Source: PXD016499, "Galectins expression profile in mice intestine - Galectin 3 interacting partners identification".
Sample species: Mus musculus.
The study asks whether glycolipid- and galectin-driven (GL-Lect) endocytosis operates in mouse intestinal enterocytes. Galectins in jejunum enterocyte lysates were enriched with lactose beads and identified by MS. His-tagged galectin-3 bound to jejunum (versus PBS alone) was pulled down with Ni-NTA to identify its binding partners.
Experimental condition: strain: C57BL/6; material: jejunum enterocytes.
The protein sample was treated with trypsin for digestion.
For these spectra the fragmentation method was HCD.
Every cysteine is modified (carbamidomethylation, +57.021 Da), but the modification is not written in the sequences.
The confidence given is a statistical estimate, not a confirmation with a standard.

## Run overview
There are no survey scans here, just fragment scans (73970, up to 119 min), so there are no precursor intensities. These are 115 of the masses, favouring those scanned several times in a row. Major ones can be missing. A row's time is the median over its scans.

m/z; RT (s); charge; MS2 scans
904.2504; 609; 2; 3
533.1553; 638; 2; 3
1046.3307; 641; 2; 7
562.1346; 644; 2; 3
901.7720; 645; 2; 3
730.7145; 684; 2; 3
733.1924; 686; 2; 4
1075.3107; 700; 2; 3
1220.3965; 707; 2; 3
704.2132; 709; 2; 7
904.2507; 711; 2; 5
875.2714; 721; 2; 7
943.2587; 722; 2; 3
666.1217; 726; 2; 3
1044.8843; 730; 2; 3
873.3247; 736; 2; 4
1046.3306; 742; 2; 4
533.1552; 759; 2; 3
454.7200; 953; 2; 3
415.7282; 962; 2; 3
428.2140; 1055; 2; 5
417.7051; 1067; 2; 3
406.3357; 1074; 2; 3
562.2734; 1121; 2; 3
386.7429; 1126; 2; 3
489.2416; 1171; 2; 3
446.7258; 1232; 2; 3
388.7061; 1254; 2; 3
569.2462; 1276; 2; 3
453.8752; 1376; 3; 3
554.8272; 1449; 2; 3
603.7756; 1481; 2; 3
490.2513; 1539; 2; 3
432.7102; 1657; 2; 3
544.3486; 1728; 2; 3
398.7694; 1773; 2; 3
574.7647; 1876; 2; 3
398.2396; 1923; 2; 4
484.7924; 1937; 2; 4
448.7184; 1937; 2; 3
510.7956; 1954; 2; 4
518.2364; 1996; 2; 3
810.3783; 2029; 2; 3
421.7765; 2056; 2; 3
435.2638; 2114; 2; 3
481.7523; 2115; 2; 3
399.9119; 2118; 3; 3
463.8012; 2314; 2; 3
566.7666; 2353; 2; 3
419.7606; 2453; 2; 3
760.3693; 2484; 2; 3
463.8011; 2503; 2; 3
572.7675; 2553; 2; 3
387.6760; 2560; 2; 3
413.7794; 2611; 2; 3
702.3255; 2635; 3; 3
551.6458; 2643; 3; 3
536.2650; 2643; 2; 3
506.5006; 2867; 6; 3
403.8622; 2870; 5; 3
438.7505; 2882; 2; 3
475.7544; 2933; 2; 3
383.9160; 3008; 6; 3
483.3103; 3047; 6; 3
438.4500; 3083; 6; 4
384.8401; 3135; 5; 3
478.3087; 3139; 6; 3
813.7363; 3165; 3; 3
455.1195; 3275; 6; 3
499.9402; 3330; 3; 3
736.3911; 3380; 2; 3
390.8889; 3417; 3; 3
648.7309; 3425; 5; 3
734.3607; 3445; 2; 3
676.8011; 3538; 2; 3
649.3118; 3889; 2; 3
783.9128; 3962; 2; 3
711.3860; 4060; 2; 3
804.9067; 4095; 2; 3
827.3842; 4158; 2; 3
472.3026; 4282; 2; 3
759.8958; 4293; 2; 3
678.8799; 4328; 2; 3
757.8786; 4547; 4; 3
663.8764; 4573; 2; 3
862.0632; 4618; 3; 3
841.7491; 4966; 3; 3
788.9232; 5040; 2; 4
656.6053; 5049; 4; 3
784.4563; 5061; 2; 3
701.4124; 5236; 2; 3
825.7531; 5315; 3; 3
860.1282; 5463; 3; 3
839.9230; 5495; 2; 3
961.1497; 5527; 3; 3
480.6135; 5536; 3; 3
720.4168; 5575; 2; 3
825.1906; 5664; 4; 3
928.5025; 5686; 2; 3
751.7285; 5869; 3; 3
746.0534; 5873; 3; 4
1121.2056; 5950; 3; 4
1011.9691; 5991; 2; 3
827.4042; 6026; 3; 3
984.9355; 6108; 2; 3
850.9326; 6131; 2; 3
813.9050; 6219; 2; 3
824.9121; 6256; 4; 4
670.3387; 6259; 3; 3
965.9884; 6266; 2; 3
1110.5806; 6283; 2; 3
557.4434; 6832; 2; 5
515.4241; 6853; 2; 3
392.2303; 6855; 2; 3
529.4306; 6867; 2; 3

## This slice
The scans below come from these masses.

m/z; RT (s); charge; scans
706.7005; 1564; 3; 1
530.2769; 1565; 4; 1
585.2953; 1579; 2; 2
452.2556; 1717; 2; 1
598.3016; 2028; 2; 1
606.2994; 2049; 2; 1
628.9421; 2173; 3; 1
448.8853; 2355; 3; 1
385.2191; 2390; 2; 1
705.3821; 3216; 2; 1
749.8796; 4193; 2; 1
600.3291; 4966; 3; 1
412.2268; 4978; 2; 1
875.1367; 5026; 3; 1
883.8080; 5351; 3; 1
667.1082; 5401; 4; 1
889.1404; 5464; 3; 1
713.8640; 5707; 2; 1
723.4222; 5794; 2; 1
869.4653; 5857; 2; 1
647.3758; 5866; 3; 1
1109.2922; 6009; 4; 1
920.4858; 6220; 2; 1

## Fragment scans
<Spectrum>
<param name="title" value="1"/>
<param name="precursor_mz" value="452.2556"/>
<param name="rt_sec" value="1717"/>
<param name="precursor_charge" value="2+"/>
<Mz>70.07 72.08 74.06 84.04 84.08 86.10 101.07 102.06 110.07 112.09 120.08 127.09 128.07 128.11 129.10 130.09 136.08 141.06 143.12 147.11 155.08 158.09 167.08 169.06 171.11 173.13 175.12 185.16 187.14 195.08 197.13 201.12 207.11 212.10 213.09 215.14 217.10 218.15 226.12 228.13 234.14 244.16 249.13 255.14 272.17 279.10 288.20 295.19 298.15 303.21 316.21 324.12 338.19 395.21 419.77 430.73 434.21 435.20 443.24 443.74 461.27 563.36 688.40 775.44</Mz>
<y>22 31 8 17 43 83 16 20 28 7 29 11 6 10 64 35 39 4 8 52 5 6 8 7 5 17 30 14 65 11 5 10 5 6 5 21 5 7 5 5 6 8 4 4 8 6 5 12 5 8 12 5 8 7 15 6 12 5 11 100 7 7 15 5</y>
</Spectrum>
Peak assignments:
* 84.04 = E-H2O immonium
* 84.08 = K-NH3 immonium
* 86.10 = L/I immonium
* 101.07 = Q immonium
* 102.06 = E immonium
* 112.09 = R-NH3 immonium
* 120.08 = F immonium
* 127.09 = a1
* 129.10 = y1-H2O
* 130.09 = y1-NH3
* 147.11 = y1
* 155.08 = b1
* 195.08 = b2-NH3
* 212.10 = b2
* 303.21 = y2
* 324.12 = b3-NH3
* 338.19 = y5-NH3²⁺
* 443.24 = parent-H2O²⁺
* 443.74 = parent-NH3²⁺
* 563.36 = y4
Match: [Delta:H(2)C(2)]-QGEFLRK [favoured]

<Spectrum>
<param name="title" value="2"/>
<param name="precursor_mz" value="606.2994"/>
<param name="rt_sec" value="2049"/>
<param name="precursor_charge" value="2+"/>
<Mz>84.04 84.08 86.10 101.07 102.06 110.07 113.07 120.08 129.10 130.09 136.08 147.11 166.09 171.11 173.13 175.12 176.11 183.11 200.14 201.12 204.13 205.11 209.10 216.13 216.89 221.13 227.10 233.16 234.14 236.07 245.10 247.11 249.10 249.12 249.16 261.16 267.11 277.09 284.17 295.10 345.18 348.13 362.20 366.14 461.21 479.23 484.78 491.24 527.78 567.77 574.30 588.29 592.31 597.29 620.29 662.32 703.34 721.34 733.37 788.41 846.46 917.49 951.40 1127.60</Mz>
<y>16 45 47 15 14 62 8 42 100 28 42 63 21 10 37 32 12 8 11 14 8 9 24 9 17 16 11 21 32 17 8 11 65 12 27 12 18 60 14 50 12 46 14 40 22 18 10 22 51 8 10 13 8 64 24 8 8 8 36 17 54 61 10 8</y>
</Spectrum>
Peak assignments:
* 84.04 = E-H2O immonium
* 84.08 = K-NH3 immonium
* 86.10 = L/I immonium
* 101.07 = Q immonium
* 102.06 = E immonium
* 110.07 = H immonium
* 129.10 = y1-H2O
* 130.09 = y1-NH3
* 147.11 = y1
* 209.10 = internal HA
* 216.13 = y2-H2O
* 234.14 = y2
* 267.11 = a2
* 277.09 = b2-H2O
* 295.10 = b2
* 345.18 = y3-NH3
* 348.13 = b3-H2O
* 362.20 = y3
* 366.14 = b3
* 461.21 = b4-H2O
* 479.23 = b4
* 491.24 = y4
* 527.78 = y9²⁺
* 574.30 = b5-H2O
* 592.31 = b5
* 597.29 = parent-H2O²⁺
* 620.29 = y5
* 703.34 = b6-H2O
* 721.34 = b6
* 733.37 = y6
* 846.46 = y7
* 917.49 = y8
Match: [Acetyl]-DHALLEEQSK [probable]

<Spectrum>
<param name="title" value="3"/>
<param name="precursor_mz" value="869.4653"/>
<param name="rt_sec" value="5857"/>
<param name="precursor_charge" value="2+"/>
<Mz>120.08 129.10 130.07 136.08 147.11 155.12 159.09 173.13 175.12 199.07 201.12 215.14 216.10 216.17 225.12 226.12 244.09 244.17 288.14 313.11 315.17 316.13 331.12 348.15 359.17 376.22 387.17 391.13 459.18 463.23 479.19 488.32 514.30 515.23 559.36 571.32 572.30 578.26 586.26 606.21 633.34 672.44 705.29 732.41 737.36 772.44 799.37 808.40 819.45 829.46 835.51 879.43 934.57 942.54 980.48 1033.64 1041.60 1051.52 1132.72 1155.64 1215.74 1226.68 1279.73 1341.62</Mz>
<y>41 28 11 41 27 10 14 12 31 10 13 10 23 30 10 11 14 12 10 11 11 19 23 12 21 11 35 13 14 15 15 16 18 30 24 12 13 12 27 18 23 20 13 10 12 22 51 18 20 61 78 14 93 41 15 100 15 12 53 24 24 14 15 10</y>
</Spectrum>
Peak assignments:
* 136.08 = Y immonium
* 175.12 = y1
* 199.07 = b2-NH3
* 216.10 = b2
* 313.11 = b3-H2O
* 331.12 = b3
* 391.13 = internal DQM[Oxidation]
* 459.18 = b4
* 488.32 = y4
* 559.36 = y5
* 606.21 = b5
* 672.44 = y6
* 705.29 = b6
* 835.51 = y7
* 934.57 = y8
* 1033.64 = y9
* 1132.72 = y10
* 1215.74 = y11-CH4SO
* 1279.73 = y11
Match: TNDQM[Oxidation]VVVYLASLIR [secure]

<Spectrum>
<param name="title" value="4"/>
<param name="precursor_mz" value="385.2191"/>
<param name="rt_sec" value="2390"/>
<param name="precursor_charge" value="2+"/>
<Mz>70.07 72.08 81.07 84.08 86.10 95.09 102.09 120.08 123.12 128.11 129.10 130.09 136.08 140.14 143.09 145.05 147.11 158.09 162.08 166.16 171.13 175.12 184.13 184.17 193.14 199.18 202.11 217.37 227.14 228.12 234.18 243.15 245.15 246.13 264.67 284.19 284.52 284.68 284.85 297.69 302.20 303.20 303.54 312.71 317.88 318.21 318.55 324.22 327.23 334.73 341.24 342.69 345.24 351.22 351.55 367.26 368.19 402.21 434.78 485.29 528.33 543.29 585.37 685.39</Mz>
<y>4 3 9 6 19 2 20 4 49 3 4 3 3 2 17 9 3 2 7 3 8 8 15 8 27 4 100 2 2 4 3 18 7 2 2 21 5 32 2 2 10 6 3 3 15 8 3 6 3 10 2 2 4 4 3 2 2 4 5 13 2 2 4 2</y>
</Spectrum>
Peak assignments: no ion series assigned
Match: no peptide assigned

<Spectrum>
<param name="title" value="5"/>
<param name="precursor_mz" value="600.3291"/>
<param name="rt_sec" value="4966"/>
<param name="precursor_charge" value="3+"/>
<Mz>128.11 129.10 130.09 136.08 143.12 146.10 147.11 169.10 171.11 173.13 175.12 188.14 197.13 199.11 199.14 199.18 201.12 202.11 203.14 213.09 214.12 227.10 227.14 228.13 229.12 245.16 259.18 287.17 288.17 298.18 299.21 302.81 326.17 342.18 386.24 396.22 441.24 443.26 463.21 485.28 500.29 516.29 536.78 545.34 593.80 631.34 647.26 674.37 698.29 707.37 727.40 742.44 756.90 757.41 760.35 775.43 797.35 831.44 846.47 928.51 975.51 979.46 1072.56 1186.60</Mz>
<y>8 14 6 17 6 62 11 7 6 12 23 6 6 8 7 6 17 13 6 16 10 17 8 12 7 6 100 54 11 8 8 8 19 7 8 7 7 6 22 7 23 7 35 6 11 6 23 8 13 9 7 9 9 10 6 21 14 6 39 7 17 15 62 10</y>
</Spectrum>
Peak assignments:
* 143.12 = internal GL-CO
* 171.11 = internal GL
* 175.12 = y1
* 199.11 = internal PE-CO
* 214.12 = internal VGG
* 227.10 = internal PE
* 228.13 = internal LN
* 259.18 = a2
* 287.17 = b2
* 342.18 = internal GGLN
* 386.24 = b3
* 443.26 = b4
* 500.29 = b5
* 536.78 = y9²⁺
* 545.34 = y4
* 593.80 = y10²⁺
* 674.37 = y5
* 707.37 = y13²⁺
* 727.40 = b7
* 756.90 = y14²⁺
* 757.41 = y14²⁺ 13C
* 775.43 = y6
* 846.47 = y7
* 975.51 = y8
* 1072.56 = y9
* 1186.60 = y10
Match: [Delta:H(2)C(2)]-IFVGGLNPEATEEKIR [probable]

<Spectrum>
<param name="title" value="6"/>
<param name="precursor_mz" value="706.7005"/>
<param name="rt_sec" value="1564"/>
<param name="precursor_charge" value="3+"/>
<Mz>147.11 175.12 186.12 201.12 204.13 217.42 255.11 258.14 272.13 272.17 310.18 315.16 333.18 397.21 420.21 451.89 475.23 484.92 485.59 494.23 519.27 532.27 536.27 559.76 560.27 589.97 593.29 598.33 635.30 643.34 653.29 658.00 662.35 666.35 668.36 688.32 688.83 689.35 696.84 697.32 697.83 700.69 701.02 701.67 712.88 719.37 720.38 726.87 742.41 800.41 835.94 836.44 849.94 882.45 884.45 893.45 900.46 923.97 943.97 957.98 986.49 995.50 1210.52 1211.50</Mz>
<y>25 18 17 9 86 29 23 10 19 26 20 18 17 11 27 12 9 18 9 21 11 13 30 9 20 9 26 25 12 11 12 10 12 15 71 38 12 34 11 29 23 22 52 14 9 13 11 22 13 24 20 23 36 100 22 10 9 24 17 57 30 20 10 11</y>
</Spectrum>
Peak assignments:
* 147.11 = y1
* 186.12 = y2-H2O
* 204.13 = y2
* 255.11 = b2-NH3
* 272.13 = b2
* 315.16 = y3-H2O
* 333.18 = y3
* 420.21 = y4
* 475.23 = b8²⁺
* 519.27 = y5
* 635.30 = b5
* 666.35 = y6
* 668.36 = y18³⁺
* 700.69 = parent-H2O³⁺
* 701.02 = parent-NH3³⁺
* 726.87 = b13²⁺
* 742.41 = y14²⁺
* 800.41 = b14²⁺
* 836.44 = y8
* 849.94 = b15²⁺
* 884.45 = b16-H2O²⁺
* 893.45 = b16²⁺
* 923.97 = y17²⁺
* 957.98 = b17²⁺
* 986.49 = b18²⁺
Match: DRPHEGTRPVHAVFVSEGK [secure]

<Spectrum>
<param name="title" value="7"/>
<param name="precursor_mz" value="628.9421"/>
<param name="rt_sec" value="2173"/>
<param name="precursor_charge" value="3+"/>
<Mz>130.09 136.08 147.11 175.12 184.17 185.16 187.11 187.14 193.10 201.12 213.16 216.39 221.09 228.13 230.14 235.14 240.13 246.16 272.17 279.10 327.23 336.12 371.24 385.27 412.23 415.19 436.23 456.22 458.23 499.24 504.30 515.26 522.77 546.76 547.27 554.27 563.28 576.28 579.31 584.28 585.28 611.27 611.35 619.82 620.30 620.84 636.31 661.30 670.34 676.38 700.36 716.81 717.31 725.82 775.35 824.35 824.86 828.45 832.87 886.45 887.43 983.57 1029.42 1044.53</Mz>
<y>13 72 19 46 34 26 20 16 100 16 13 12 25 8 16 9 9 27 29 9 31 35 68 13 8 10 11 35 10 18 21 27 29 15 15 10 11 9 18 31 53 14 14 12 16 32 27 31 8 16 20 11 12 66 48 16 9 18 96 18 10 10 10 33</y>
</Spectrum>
Peak assignments:
* 136.08 = Y immonium
* 175.12 = y1
* 193.10 = a2
* 221.09 = b2
* 279.10 = internal YD
* 336.12 = b3
* 436.23 = y3
* 546.76 = y9²⁺
* 547.27 = y9²⁺ 13C
* 636.31 = y5
* 661.30 = y11²⁺
* 716.81 = y12-H2O²⁺
* 717.31 = y12-NH3²⁺
* 725.82 = y12²⁺
* 775.35 = y13²⁺
* 824.35 = y14-NH3²⁺
* 832.87 = y14²⁺
Match: GYDVENDRQGDAEFNR [secure]

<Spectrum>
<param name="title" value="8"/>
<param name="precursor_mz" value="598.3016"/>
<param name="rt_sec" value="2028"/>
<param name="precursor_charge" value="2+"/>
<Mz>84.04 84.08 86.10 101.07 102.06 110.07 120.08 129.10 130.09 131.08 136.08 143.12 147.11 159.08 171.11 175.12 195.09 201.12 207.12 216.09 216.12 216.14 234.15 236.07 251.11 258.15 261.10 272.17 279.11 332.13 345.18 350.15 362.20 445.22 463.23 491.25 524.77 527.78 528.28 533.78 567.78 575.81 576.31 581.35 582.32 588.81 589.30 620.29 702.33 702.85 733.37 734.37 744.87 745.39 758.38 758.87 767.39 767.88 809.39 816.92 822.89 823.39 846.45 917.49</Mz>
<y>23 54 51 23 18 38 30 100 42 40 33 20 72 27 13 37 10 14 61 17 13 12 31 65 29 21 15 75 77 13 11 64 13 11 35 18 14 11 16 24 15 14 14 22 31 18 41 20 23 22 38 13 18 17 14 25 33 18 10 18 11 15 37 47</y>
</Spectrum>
Relative to scan 2, this peptide measures about 16.00 Da lighter. The peaks in common include that scan's y2, y3, y4, y5, y6, y7, y8 and y9²⁺. Shifted by that mass: scan 2's b2 to 279.11, b3 to 350.15, b4 to 463.23, b5 to 576.31.
Peak assignments:
* 84.04 = E-H2O immonium
* 84.08 = K-NH3 immonium
* 86.10 = L/I immonium
* 101.07 = Q immonium
* 102.06 = E immonium
* 110.07 = H immonium
* 129.10 = y1-H2O
* 130.09 = y1-NH3
* 147.11 = y1
* 216.14 = y2-H2O
* 234.15 = y2
* 251.11 = a2
* 261.10 = b2-H2O
* 279.11 = b2
* 332.13 = b3-H2O
* 345.18 = y3-NH3
* 350.15 = b3
* 362.20 = y3
* 445.22 = b4-H2O
* 463.23 = b4
* 491.25 = y4
* 527.78 = y9²⁺
* 576.31 = b5
* 589.30 = parent-H2O²⁺
* 620.29 = y5
* 733.37 = y6
* 846.45 = y7
* 917.49 = y8
Match: [Delta:H(2)C(2)]-DHALLEEQSK [probable]

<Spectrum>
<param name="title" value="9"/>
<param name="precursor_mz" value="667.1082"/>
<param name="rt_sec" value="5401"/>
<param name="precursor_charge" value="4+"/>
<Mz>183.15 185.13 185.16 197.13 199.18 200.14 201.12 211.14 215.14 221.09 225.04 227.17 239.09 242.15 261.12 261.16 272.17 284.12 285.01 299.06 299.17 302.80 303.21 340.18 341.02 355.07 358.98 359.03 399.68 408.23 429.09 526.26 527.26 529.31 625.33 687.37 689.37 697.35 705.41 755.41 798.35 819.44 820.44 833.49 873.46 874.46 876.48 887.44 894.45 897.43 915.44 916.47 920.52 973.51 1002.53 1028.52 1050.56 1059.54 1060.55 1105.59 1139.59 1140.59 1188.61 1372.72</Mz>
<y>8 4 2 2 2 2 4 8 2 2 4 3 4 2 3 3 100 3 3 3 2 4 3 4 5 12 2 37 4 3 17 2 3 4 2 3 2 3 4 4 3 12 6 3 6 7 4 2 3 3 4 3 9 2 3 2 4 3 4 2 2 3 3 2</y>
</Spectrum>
Peak assignments: no ion series assigned
Match: no peptide assigned

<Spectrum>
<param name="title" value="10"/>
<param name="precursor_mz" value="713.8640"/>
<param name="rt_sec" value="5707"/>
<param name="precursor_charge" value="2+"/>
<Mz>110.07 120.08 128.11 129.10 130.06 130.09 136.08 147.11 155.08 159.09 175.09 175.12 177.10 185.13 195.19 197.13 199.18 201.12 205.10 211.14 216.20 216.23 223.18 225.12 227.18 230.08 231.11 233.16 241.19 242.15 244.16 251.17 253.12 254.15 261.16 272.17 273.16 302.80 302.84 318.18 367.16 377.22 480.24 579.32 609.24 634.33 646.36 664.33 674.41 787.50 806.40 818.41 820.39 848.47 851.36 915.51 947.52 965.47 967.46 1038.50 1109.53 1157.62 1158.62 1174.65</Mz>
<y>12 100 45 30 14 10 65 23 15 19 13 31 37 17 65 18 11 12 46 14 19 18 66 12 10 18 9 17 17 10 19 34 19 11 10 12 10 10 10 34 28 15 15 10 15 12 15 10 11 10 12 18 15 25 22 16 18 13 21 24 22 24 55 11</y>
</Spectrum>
Peak assignments:
* 120.08 = F immonium
* 129.10 = y1-H2O
* 130.09 = y1-NH3
* 147.11 = y1
* 159.09 = W immonium
* 177.10 = a2
* 205.10 = b2
* 318.18 = b3
* 377.22 = y3
* 634.33 = y5
* 820.39 = y7
* 967.46 = y8
* 1038.50 = y9
* 1109.53 = y10
Match: GFLAAFDAAWMVK [secure]

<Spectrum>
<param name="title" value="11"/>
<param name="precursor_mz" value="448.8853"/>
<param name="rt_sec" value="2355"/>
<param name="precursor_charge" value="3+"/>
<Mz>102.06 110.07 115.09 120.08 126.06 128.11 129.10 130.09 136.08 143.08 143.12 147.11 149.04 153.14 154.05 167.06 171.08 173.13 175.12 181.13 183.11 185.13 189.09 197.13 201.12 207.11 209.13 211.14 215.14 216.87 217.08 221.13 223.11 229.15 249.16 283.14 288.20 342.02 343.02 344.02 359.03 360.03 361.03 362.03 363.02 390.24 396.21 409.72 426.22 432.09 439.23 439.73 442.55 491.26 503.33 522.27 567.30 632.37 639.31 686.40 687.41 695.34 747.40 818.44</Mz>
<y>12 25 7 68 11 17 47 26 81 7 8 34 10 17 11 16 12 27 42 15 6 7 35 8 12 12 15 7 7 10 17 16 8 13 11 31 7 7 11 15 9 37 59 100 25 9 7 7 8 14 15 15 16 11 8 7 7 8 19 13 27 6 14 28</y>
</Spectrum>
Peak assignments:
* 102.06 = E immonium
* 120.08 = F immonium
* 136.08 = Y immonium
* 175.12 = y1
* 189.09 = a2
* 217.08 = b2
* 390.24 = y3
* 409.72 = y7²⁺
* 491.26 = y8²⁺
* 503.33 = y4
* 632.37 = y5
* 747.40 = y6
* 818.44 = y7
Match: SEFYADEISKR [secure]

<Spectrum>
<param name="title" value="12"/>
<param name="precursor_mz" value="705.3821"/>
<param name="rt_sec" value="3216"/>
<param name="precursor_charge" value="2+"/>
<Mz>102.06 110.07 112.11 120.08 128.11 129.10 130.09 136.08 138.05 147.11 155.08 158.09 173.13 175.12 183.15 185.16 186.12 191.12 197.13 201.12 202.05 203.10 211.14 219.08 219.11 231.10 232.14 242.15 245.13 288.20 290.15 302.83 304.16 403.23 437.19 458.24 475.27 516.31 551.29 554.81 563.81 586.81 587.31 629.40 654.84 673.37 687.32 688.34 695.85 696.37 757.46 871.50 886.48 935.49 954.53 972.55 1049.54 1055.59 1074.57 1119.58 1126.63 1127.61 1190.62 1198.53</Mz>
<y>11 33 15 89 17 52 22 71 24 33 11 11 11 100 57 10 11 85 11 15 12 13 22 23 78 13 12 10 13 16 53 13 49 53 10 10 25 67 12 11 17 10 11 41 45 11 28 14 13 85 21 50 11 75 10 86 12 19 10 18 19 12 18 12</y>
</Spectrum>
Peak assignments:
* 128.11 = a1
* 136.08 = Y immonium
* 158.09 = y1-NH3
* 175.12 = y1
* 245.13 = y2-NH3
* 458.24 = b3-NH3
* 475.27 = b3
* 696.37 = parent-H2O²⁺
* 886.48 = b8
* 935.49 = y9
* 1049.54 = b9
* 1074.57 = y10-NH3
Match: [Acetyl]-LYRPGSVAYVSR [outside chance]

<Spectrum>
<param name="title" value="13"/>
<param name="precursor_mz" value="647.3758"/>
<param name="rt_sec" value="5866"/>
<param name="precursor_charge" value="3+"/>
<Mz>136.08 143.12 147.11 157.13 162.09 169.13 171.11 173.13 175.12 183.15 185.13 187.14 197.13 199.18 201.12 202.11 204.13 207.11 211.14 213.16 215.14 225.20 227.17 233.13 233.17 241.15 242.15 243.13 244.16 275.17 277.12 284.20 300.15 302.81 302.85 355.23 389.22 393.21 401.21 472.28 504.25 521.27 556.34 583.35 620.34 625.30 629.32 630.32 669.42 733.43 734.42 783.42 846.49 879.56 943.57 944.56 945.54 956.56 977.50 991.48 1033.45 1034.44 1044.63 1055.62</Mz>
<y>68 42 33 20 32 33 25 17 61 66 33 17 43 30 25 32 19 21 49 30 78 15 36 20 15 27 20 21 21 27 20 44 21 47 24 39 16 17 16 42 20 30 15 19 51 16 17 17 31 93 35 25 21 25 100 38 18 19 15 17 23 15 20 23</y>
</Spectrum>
Peak assignments:
* 143.12 = a2
* 147.11 = y1
* 171.11 = b2
* 284.20 = b3
* 300.15 = internal LEG
* 355.23 = b4
* 393.21 = y3
* 472.28 = y8²⁺
* 504.25 = y4-NH3
* 521.27 = y4
* 556.34 = y5-CH4SO
* 620.34 = y5
* 669.42 = y6-CH4SO
* 733.43 = y6
* 783.42 = b8
* 879.56 = y8-CH4SO
* 943.57 = y8
Match: GLLALEGELTPILVQM[Oxidation]VK [secure]

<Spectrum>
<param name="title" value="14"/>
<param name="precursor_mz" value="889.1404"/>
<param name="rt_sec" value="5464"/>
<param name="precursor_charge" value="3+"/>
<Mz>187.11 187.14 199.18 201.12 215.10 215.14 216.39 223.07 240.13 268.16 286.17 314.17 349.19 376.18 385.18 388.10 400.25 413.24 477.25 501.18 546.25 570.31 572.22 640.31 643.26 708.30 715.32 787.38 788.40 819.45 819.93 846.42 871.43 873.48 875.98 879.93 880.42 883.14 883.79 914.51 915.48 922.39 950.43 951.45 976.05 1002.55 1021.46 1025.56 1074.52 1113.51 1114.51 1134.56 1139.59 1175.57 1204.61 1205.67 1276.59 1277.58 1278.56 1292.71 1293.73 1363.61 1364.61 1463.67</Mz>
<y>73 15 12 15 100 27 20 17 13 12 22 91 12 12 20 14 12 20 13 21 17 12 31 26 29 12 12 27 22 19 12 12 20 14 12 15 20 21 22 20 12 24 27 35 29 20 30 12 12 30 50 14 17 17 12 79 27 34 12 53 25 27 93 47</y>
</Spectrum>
Peak assignments:
* 240.13 = b2-H2O
* 570.31 = y11²⁺
* 715.32 = b6
* 819.45 = y17²⁺
* 875.98 = y18²⁺
* 883.14 = parent-H2O³⁺
* 976.05 = y20²⁺
* 1002.55 = y10
* 1139.59 = y11
Match: [Acetyl]-SKDDQVTVIGAGVTLHEALAAAESLK [outside chance]

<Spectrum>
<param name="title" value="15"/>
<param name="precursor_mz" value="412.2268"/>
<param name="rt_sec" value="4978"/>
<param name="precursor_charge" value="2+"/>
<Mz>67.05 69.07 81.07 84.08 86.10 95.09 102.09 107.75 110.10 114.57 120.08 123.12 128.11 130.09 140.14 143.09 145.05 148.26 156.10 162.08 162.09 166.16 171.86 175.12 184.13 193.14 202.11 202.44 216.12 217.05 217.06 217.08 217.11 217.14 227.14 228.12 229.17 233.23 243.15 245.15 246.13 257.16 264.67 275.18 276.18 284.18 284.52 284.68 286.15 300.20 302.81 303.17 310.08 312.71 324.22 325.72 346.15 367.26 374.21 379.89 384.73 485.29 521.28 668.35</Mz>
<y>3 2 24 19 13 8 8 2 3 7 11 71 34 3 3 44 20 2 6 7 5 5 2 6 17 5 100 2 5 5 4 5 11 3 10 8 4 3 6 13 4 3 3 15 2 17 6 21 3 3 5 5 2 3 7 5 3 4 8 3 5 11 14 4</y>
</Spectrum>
Peak assignments:
* 86.10 = L/I immonium
* 120.08 = F immonium
* 128.11 = a1
* 156.10 = b1
* 175.12 = y1
* 275.18 = a2
* 286.15 = y3-NH3
* 303.17 = b2
* 374.21 = y4
* 521.28 = b4
* 668.35 = y6
Match: [Acetyl]-LFFAGAR [uncertain]

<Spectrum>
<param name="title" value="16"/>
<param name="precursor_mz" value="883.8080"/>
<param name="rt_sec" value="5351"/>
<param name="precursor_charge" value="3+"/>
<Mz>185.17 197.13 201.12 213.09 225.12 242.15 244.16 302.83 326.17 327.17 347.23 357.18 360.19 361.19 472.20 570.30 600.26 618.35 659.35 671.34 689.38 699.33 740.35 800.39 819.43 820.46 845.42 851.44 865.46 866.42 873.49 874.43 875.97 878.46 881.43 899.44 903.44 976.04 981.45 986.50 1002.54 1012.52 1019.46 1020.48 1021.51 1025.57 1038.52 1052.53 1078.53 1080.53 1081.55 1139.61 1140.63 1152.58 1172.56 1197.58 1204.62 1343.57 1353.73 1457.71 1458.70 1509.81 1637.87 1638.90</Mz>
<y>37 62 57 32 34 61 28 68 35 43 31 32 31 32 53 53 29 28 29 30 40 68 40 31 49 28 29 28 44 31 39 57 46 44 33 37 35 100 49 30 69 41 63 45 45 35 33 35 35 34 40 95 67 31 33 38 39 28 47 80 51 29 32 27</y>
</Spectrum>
Peak assignments:
* 201.12 = internal VT
* 225.12 = b2-NH3
* 242.15 = b2
* 347.23 = y3
* 357.18 = b3
* 472.20 = b4
* 570.30 = y11²⁺
* 600.26 = b5
* 618.35 = y6
* 671.34 = a6
* 689.38 = y7
* 699.33 = b6
* 800.39 = b7
* 819.43 = y17²⁺
* 873.49 = y9
* 875.97 = y18²⁺
* 881.43 = b8-H2O
* 899.44 = b8
* 976.04 = y20²⁺
* 1002.54 = y10
* 1012.52 = b9
* 1025.57 = y21²⁺
* 1052.53 = b10-NH3
* 1139.61 = y11
* 1197.58 = b12
* 1204.62 = y24²⁺
* 1353.73 = y13
* 1509.81 = y15
* 1637.87 = y17
Match: [Delta:H(2)C(2)]-SKDDQVTVIGAGVTLHEALAAAESLK [favoured]

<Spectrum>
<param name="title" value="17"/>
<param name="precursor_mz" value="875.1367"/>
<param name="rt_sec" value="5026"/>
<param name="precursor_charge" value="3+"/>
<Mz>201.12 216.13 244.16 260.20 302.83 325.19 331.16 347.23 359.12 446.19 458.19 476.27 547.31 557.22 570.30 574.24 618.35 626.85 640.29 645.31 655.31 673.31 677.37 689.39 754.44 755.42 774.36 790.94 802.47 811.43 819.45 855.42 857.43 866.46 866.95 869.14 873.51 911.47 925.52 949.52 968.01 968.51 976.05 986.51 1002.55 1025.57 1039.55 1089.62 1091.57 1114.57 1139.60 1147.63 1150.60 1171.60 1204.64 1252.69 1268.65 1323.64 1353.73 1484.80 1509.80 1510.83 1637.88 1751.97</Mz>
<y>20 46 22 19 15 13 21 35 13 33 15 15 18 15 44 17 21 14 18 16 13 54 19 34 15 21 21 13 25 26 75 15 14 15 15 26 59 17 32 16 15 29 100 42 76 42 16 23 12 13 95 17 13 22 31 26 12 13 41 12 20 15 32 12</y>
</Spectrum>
Peak assignments:
* 201.12 = internal VT
* 216.13 = b2
* 260.20 = y2
* 331.16 = b3
* 347.23 = y3
* 359.12 = internal DDQ
* 446.19 = b4
* 458.19 = internal DDQV
* 476.27 = y4
* 547.31 = y5
* 557.22 = b5-NH3
* 570.30 = y11²⁺
* 574.24 = b5
* 618.35 = y6
* 626.85 = y12²⁺
* 655.31 = b6-H2O
* 673.31 = b6
* 677.37 = y13²⁺
* 689.39 = y7
* 755.42 = y15²⁺
* 774.36 = b7
* 790.94 = y16²⁺
* 802.47 = y8
* 811.43 = b16²⁺
* 819.45 = y17²⁺
* 855.42 = b8-H2O
* 866.95 = b17-H2O²⁺
* 869.14 = parent-H2O³⁺
* 873.51 = y9
* 911.47 = b18²⁺
* 925.52 = y19²⁺
* 968.01 = b19²⁺
* 968.51 = b9-H2O
* 976.05 = y20²⁺
* 986.51 = b9
* 1002.55 = y10
* 1025.57 = y21²⁺
* 1089.62 = y22²⁺
* 1114.57 = b11
* 1139.60 = y11
* 1171.60 = b12
* 1204.64 = y24²⁺
* 1252.69 = y12
* 1353.73 = y13
* 1484.80 = b15
* 1509.80 = y15
* 1637.88 = y17
Match: SKDDQVTVIGAGVTLHEALAAAESLK [secure]

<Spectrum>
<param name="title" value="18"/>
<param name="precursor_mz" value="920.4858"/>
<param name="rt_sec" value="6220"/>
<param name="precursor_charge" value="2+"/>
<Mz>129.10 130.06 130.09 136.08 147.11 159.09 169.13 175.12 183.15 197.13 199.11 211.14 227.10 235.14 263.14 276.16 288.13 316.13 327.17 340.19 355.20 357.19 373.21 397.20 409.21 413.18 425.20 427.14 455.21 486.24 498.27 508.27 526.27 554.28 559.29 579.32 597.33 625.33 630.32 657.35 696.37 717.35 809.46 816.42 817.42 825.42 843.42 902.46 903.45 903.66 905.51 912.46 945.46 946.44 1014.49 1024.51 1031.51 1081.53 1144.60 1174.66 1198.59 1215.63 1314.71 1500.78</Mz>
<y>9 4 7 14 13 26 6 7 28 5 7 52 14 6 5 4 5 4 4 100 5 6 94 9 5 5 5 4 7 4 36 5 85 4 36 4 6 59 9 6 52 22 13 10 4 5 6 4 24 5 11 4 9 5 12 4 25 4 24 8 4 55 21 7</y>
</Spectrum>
Peak assignments:
* 129.10 = y1-H2O
* 130.09 = y1-NH3
* 147.11 = y1
* 159.09 = W immonium
* 183.15 = a2
* 199.11 = internal PE-CO
* 211.14 = b2
* 227.10 = internal PE
* 276.16 = y2
* 288.13 = internal EW-CO
* 316.13 = internal EW
* 340.19 = b3
* 355.20 = y3-H2O
* 373.21 = y3
* 413.18 = internal WPE
* 486.24 = internal AEWV
* 498.27 = a4
* 526.27 = b4
* 559.29 = y4
* 625.33 = b5
* 630.32 = y5
* 696.37 = b6
* 717.35 = y6
* 809.46 = b7
* 816.42 = y7
* 903.45 = y8
* 1014.49 = y9-NH3
* 1031.51 = y9
* 1144.60 = y10
* 1215.63 = y11
* 1314.71 = y12
* 1500.78 = y13
Match: [Delta:H(2)C(2)]-LAEWVAIQSVSAWPEK [probable]

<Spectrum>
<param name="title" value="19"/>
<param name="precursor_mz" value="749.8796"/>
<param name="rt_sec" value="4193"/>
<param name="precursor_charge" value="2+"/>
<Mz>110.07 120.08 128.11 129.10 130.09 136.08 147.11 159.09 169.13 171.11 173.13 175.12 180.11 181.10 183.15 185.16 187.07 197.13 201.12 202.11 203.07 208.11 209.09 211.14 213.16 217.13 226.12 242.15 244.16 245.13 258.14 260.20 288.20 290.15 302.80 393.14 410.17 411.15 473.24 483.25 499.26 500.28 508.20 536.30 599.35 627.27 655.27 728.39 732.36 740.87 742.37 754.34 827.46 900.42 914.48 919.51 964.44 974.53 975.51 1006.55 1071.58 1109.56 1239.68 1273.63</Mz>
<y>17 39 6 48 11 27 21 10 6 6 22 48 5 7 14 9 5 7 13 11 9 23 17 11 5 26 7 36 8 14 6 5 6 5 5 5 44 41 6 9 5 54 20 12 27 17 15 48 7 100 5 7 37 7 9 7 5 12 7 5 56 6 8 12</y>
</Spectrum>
Peak assignments:
* 120.08 = F immonium
* 169.13 = internal VP-CO
* 175.12 = y1
* 183.15 = internal PL-CO
* 197.13 = internal VP
* 203.07 = internal SD
* 208.11 = b2-H2O
* 209.09 = b2-NH3
* 211.14 = internal PL
* 217.13 = internal PF-CO
* 226.12 = b2
* 245.13 = internal PF
* 290.15 = y2
* 410.17 = b4-H2O
* 411.15 = b4-NH3
* 473.24 = internal PFVE
* 483.25 = y4-NH3
* 500.28 = y4
* 508.20 = b5-NH3
* 536.30 = y9²⁺
* 599.35 = y5
* 655.27 = b6-NH3
* 728.39 = y6
* 740.87 = parent-H2O²⁺
* 754.34 = b7-NH3
* 827.46 = y7
* 900.42 = b8
* 974.53 = y8
* 1071.58 = y9
* 1273.63 = y11
Match: QPSDPFVEVPLDR [secure]

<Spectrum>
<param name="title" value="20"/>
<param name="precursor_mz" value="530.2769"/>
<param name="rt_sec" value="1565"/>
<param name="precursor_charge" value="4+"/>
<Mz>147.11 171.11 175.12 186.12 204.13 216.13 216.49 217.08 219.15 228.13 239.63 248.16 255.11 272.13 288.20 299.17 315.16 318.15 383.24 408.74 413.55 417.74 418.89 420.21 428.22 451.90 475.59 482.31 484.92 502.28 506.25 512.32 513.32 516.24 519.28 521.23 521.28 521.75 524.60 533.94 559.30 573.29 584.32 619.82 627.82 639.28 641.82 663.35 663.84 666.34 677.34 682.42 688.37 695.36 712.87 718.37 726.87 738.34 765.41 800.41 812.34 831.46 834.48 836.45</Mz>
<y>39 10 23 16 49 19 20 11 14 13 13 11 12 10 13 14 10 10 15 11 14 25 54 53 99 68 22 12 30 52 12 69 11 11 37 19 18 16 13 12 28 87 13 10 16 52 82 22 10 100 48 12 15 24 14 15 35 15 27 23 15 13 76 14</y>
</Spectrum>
Same neutral mass as scan 6, in a different charge state and at about the same time. The peaks in common include scan 6's b13²⁺, b14²⁺, y1, y2, y4, y5, y6 and y8.
Peak assignments:
* 147.11 = y1
* 171.11 = internal AV
* 186.12 = y2-H2O
* 204.13 = y2
* 217.08 = internal SE
* 255.11 = b2-NH3
* 272.13 = b2
* 315.16 = y3-H2O
* 318.15 = b5²⁺
* 420.21 = y4
* 428.22 = b11³⁺
* 451.90 = b12³⁺
* 484.92 = b13³⁺
* 506.25 = b4
* 519.28 = y5
* 533.94 = b14³⁺
* 573.29 = b10²⁺
* 641.82 = b11²⁺
* 666.34 = y6
* 677.34 = b12²⁺
* 726.87 = b13²⁺
* 765.41 = y7
* 800.41 = b14²⁺
* 836.45 = y8
Match: DRPHEGTRPVHAVFVSEGK [secure]

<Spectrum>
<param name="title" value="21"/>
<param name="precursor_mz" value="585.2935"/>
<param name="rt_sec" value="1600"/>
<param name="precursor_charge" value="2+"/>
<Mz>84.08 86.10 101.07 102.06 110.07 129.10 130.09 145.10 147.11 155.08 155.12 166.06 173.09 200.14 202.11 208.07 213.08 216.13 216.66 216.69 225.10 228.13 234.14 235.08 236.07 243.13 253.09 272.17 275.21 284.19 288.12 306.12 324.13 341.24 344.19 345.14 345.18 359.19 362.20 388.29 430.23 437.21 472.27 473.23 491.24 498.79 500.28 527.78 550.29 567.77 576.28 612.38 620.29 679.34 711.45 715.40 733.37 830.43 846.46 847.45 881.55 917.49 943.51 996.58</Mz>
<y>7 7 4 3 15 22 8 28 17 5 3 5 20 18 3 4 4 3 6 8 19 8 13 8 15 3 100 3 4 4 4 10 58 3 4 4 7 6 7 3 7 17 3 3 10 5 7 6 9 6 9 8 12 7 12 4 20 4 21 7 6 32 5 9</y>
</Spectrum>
Relative to scan 8, the neutral mass is about 26.02 Da lighter. Recurring here: scan 8's y2, y3, y4, y5, y6, y7, y8 and y9²⁺. Moved by the same mass: scan 8's b2 to 253.09, b3 to 324.13, b4 to 437.21, b5 to 550.29.
Peak assignments:
* 84.08 = K-NH3 immonium
* 86.10 = L/I immonium
* 101.07 = Q immonium
* 102.06 = E immonium
* 110.07 = H immonium
* 129.10 = y1-H2O
* 130.09 = y1-NH3
* 147.11 = y1
* 216.13 = y2-H2O
* 225.10 = a2
* 234.14 = y2
* 235.08 = b2-H2O
* 243.13 = internal LE
* 253.09 = b2
* 306.12 = b3-H2O
* 324.13 = b3
* 344.19 = y3-H2O
* 345.18 = y3-NH3
* 362.20 = y3
* 437.21 = b4
* 473.23 = y4-H2O
* 491.24 = y4
* 527.78 = y9²⁺
* 550.29 = b5
* 576.28 = parent-H2O²⁺
* 620.29 = y5
* 679.34 = b6
* 733.37 = y6
* 846.46 = y7
* 917.49 = y8
Match: DHALLEEQSK [secure]
Probably mixed in: TADGIVSHLKK (2+), giving b2 173.09, y2 275.21, b3 288.12, y3 388.29, y5 612.38, y6 711.45, y8 881.55, y9 996.58

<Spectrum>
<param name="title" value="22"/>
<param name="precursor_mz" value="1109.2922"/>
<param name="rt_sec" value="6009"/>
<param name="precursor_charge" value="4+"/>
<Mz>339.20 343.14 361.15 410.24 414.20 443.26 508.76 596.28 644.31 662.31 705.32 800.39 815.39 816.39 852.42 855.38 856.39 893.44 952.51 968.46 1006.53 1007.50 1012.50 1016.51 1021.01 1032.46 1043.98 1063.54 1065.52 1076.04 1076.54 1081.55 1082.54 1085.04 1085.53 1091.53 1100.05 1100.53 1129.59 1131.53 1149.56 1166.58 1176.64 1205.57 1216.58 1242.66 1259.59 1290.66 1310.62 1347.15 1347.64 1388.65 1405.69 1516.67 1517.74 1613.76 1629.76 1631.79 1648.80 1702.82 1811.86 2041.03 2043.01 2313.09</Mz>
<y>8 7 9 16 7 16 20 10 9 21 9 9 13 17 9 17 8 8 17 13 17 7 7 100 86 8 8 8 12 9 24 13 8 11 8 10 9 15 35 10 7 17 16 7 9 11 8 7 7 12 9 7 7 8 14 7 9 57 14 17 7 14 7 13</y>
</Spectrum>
Peak assignments:
* 339.20 = internal PAGL
* 343.14 = internal ICS-H2O
* 361.15 = internal ICS
* 410.24 = internal PAGLA
* 414.20 = b4
* 644.31 = b6-H2O
* 662.31 = b6
* 800.39 = y8
* 816.39 = y15²⁺
* 1012.50 = y20-NH3²⁺
* 1021.01 = y20²⁺
* 1032.46 = b10
* 1076.04 = y21-H2O²⁺
* 1076.54 = y10
* 1085.04 = y21²⁺
* 1131.53 = b11
* 1166.58 = y22²⁺
* 1205.57 = y11
* 1259.59 = b12
* 1405.69 = y13
* 1516.67 = b14
* 1629.76 = b15
* 1631.79 = y15
* 1702.82 = y16
* 2041.03 = y20
Match: EQGVTFPSGEVQEQLICSLYQPAGLAPESLEYIEAHGTGTK [probable]

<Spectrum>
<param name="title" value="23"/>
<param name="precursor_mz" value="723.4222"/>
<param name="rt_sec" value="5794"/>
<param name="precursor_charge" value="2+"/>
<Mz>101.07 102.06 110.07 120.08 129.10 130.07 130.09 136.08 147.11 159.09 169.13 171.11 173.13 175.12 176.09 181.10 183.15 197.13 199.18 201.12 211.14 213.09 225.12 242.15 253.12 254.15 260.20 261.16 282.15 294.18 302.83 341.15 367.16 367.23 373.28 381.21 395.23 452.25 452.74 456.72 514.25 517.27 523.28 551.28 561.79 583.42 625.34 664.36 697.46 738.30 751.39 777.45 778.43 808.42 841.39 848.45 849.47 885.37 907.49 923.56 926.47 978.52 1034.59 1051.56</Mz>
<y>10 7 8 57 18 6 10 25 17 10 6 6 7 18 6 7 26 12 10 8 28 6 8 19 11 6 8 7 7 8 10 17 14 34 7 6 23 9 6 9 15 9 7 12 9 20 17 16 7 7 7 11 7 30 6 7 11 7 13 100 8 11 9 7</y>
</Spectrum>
Peak assignments:
* 101.07 = Q immonium
* 102.06 = E immonium
* 129.10 = y1-H2O
* 130.09 = y1-NH3
* 147.11 = y1
* 254.15 = a3
* 260.20 = y2
* 282.15 = b3
* 341.15 = internal PEN
* 367.23 = a4
* 373.28 = y3
* 395.23 = b4
* 523.28 = b5
* 551.28 = internal PENPL
* 583.42 = y5
* 697.46 = y6
* 923.56 = y8
* 1034.59 = y9-NH3
Match: [Gln->pyro-Glu]-QGLLQPENPLLLK [secure]

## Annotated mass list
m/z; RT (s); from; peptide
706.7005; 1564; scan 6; DRPHEGTRPVHAVFVSEGK
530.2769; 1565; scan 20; DRPHEGTRPVHAVFVSEGK
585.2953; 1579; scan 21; DHALLEEQSK
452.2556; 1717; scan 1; [Delta:H(2)C(2)]-QGEFLRK (uncertain)
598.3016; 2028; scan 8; [Delta:H(2)C(2)]-DHALLEEQSK
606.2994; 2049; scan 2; [Acetyl]-DHALLEEQSK
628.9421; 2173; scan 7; GYDVENDRQGDAEFNR
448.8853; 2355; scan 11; SEFYADEISKR
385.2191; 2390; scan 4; unknown
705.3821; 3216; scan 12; [Acetyl]-LYRPGSVAYVSR (only a guess)
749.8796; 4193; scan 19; QPSDPFVEVPLDR
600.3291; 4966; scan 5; [Delta:H(2)C(2)]-IFVGGLNPEATEEKIR
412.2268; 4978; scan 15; [Acetyl]-LFFAGAR (uncertain)
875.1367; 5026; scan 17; SKDDQVTVIGAGVTLHEALAAAESLK
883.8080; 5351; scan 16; [Delta:H(2)C(2)]-SKDDQVTVIGAGVTLHEALAAAESLK (uncertain)
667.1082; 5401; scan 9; unknown
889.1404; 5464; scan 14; [Acetyl]-SKDDQVTVIGAGVTLHEALAAAESLK (only a guess)
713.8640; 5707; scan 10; GFLAAFDAAWMVK
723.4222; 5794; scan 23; [Gln->pyro-Glu]-QGLLQPENPLLLK
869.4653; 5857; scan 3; TNDQM[Oxidation]VVVYLASLIR
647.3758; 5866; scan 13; GLLALEGELTPILVQM[Oxidation]VK
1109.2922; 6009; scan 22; EQGVTFPSGEVQEQLICSLYQPAGLAPESLEYIEAHGTGTK
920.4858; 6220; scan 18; [Delta:H(2)C(2)]-LAEWVAIQSVSAWPEK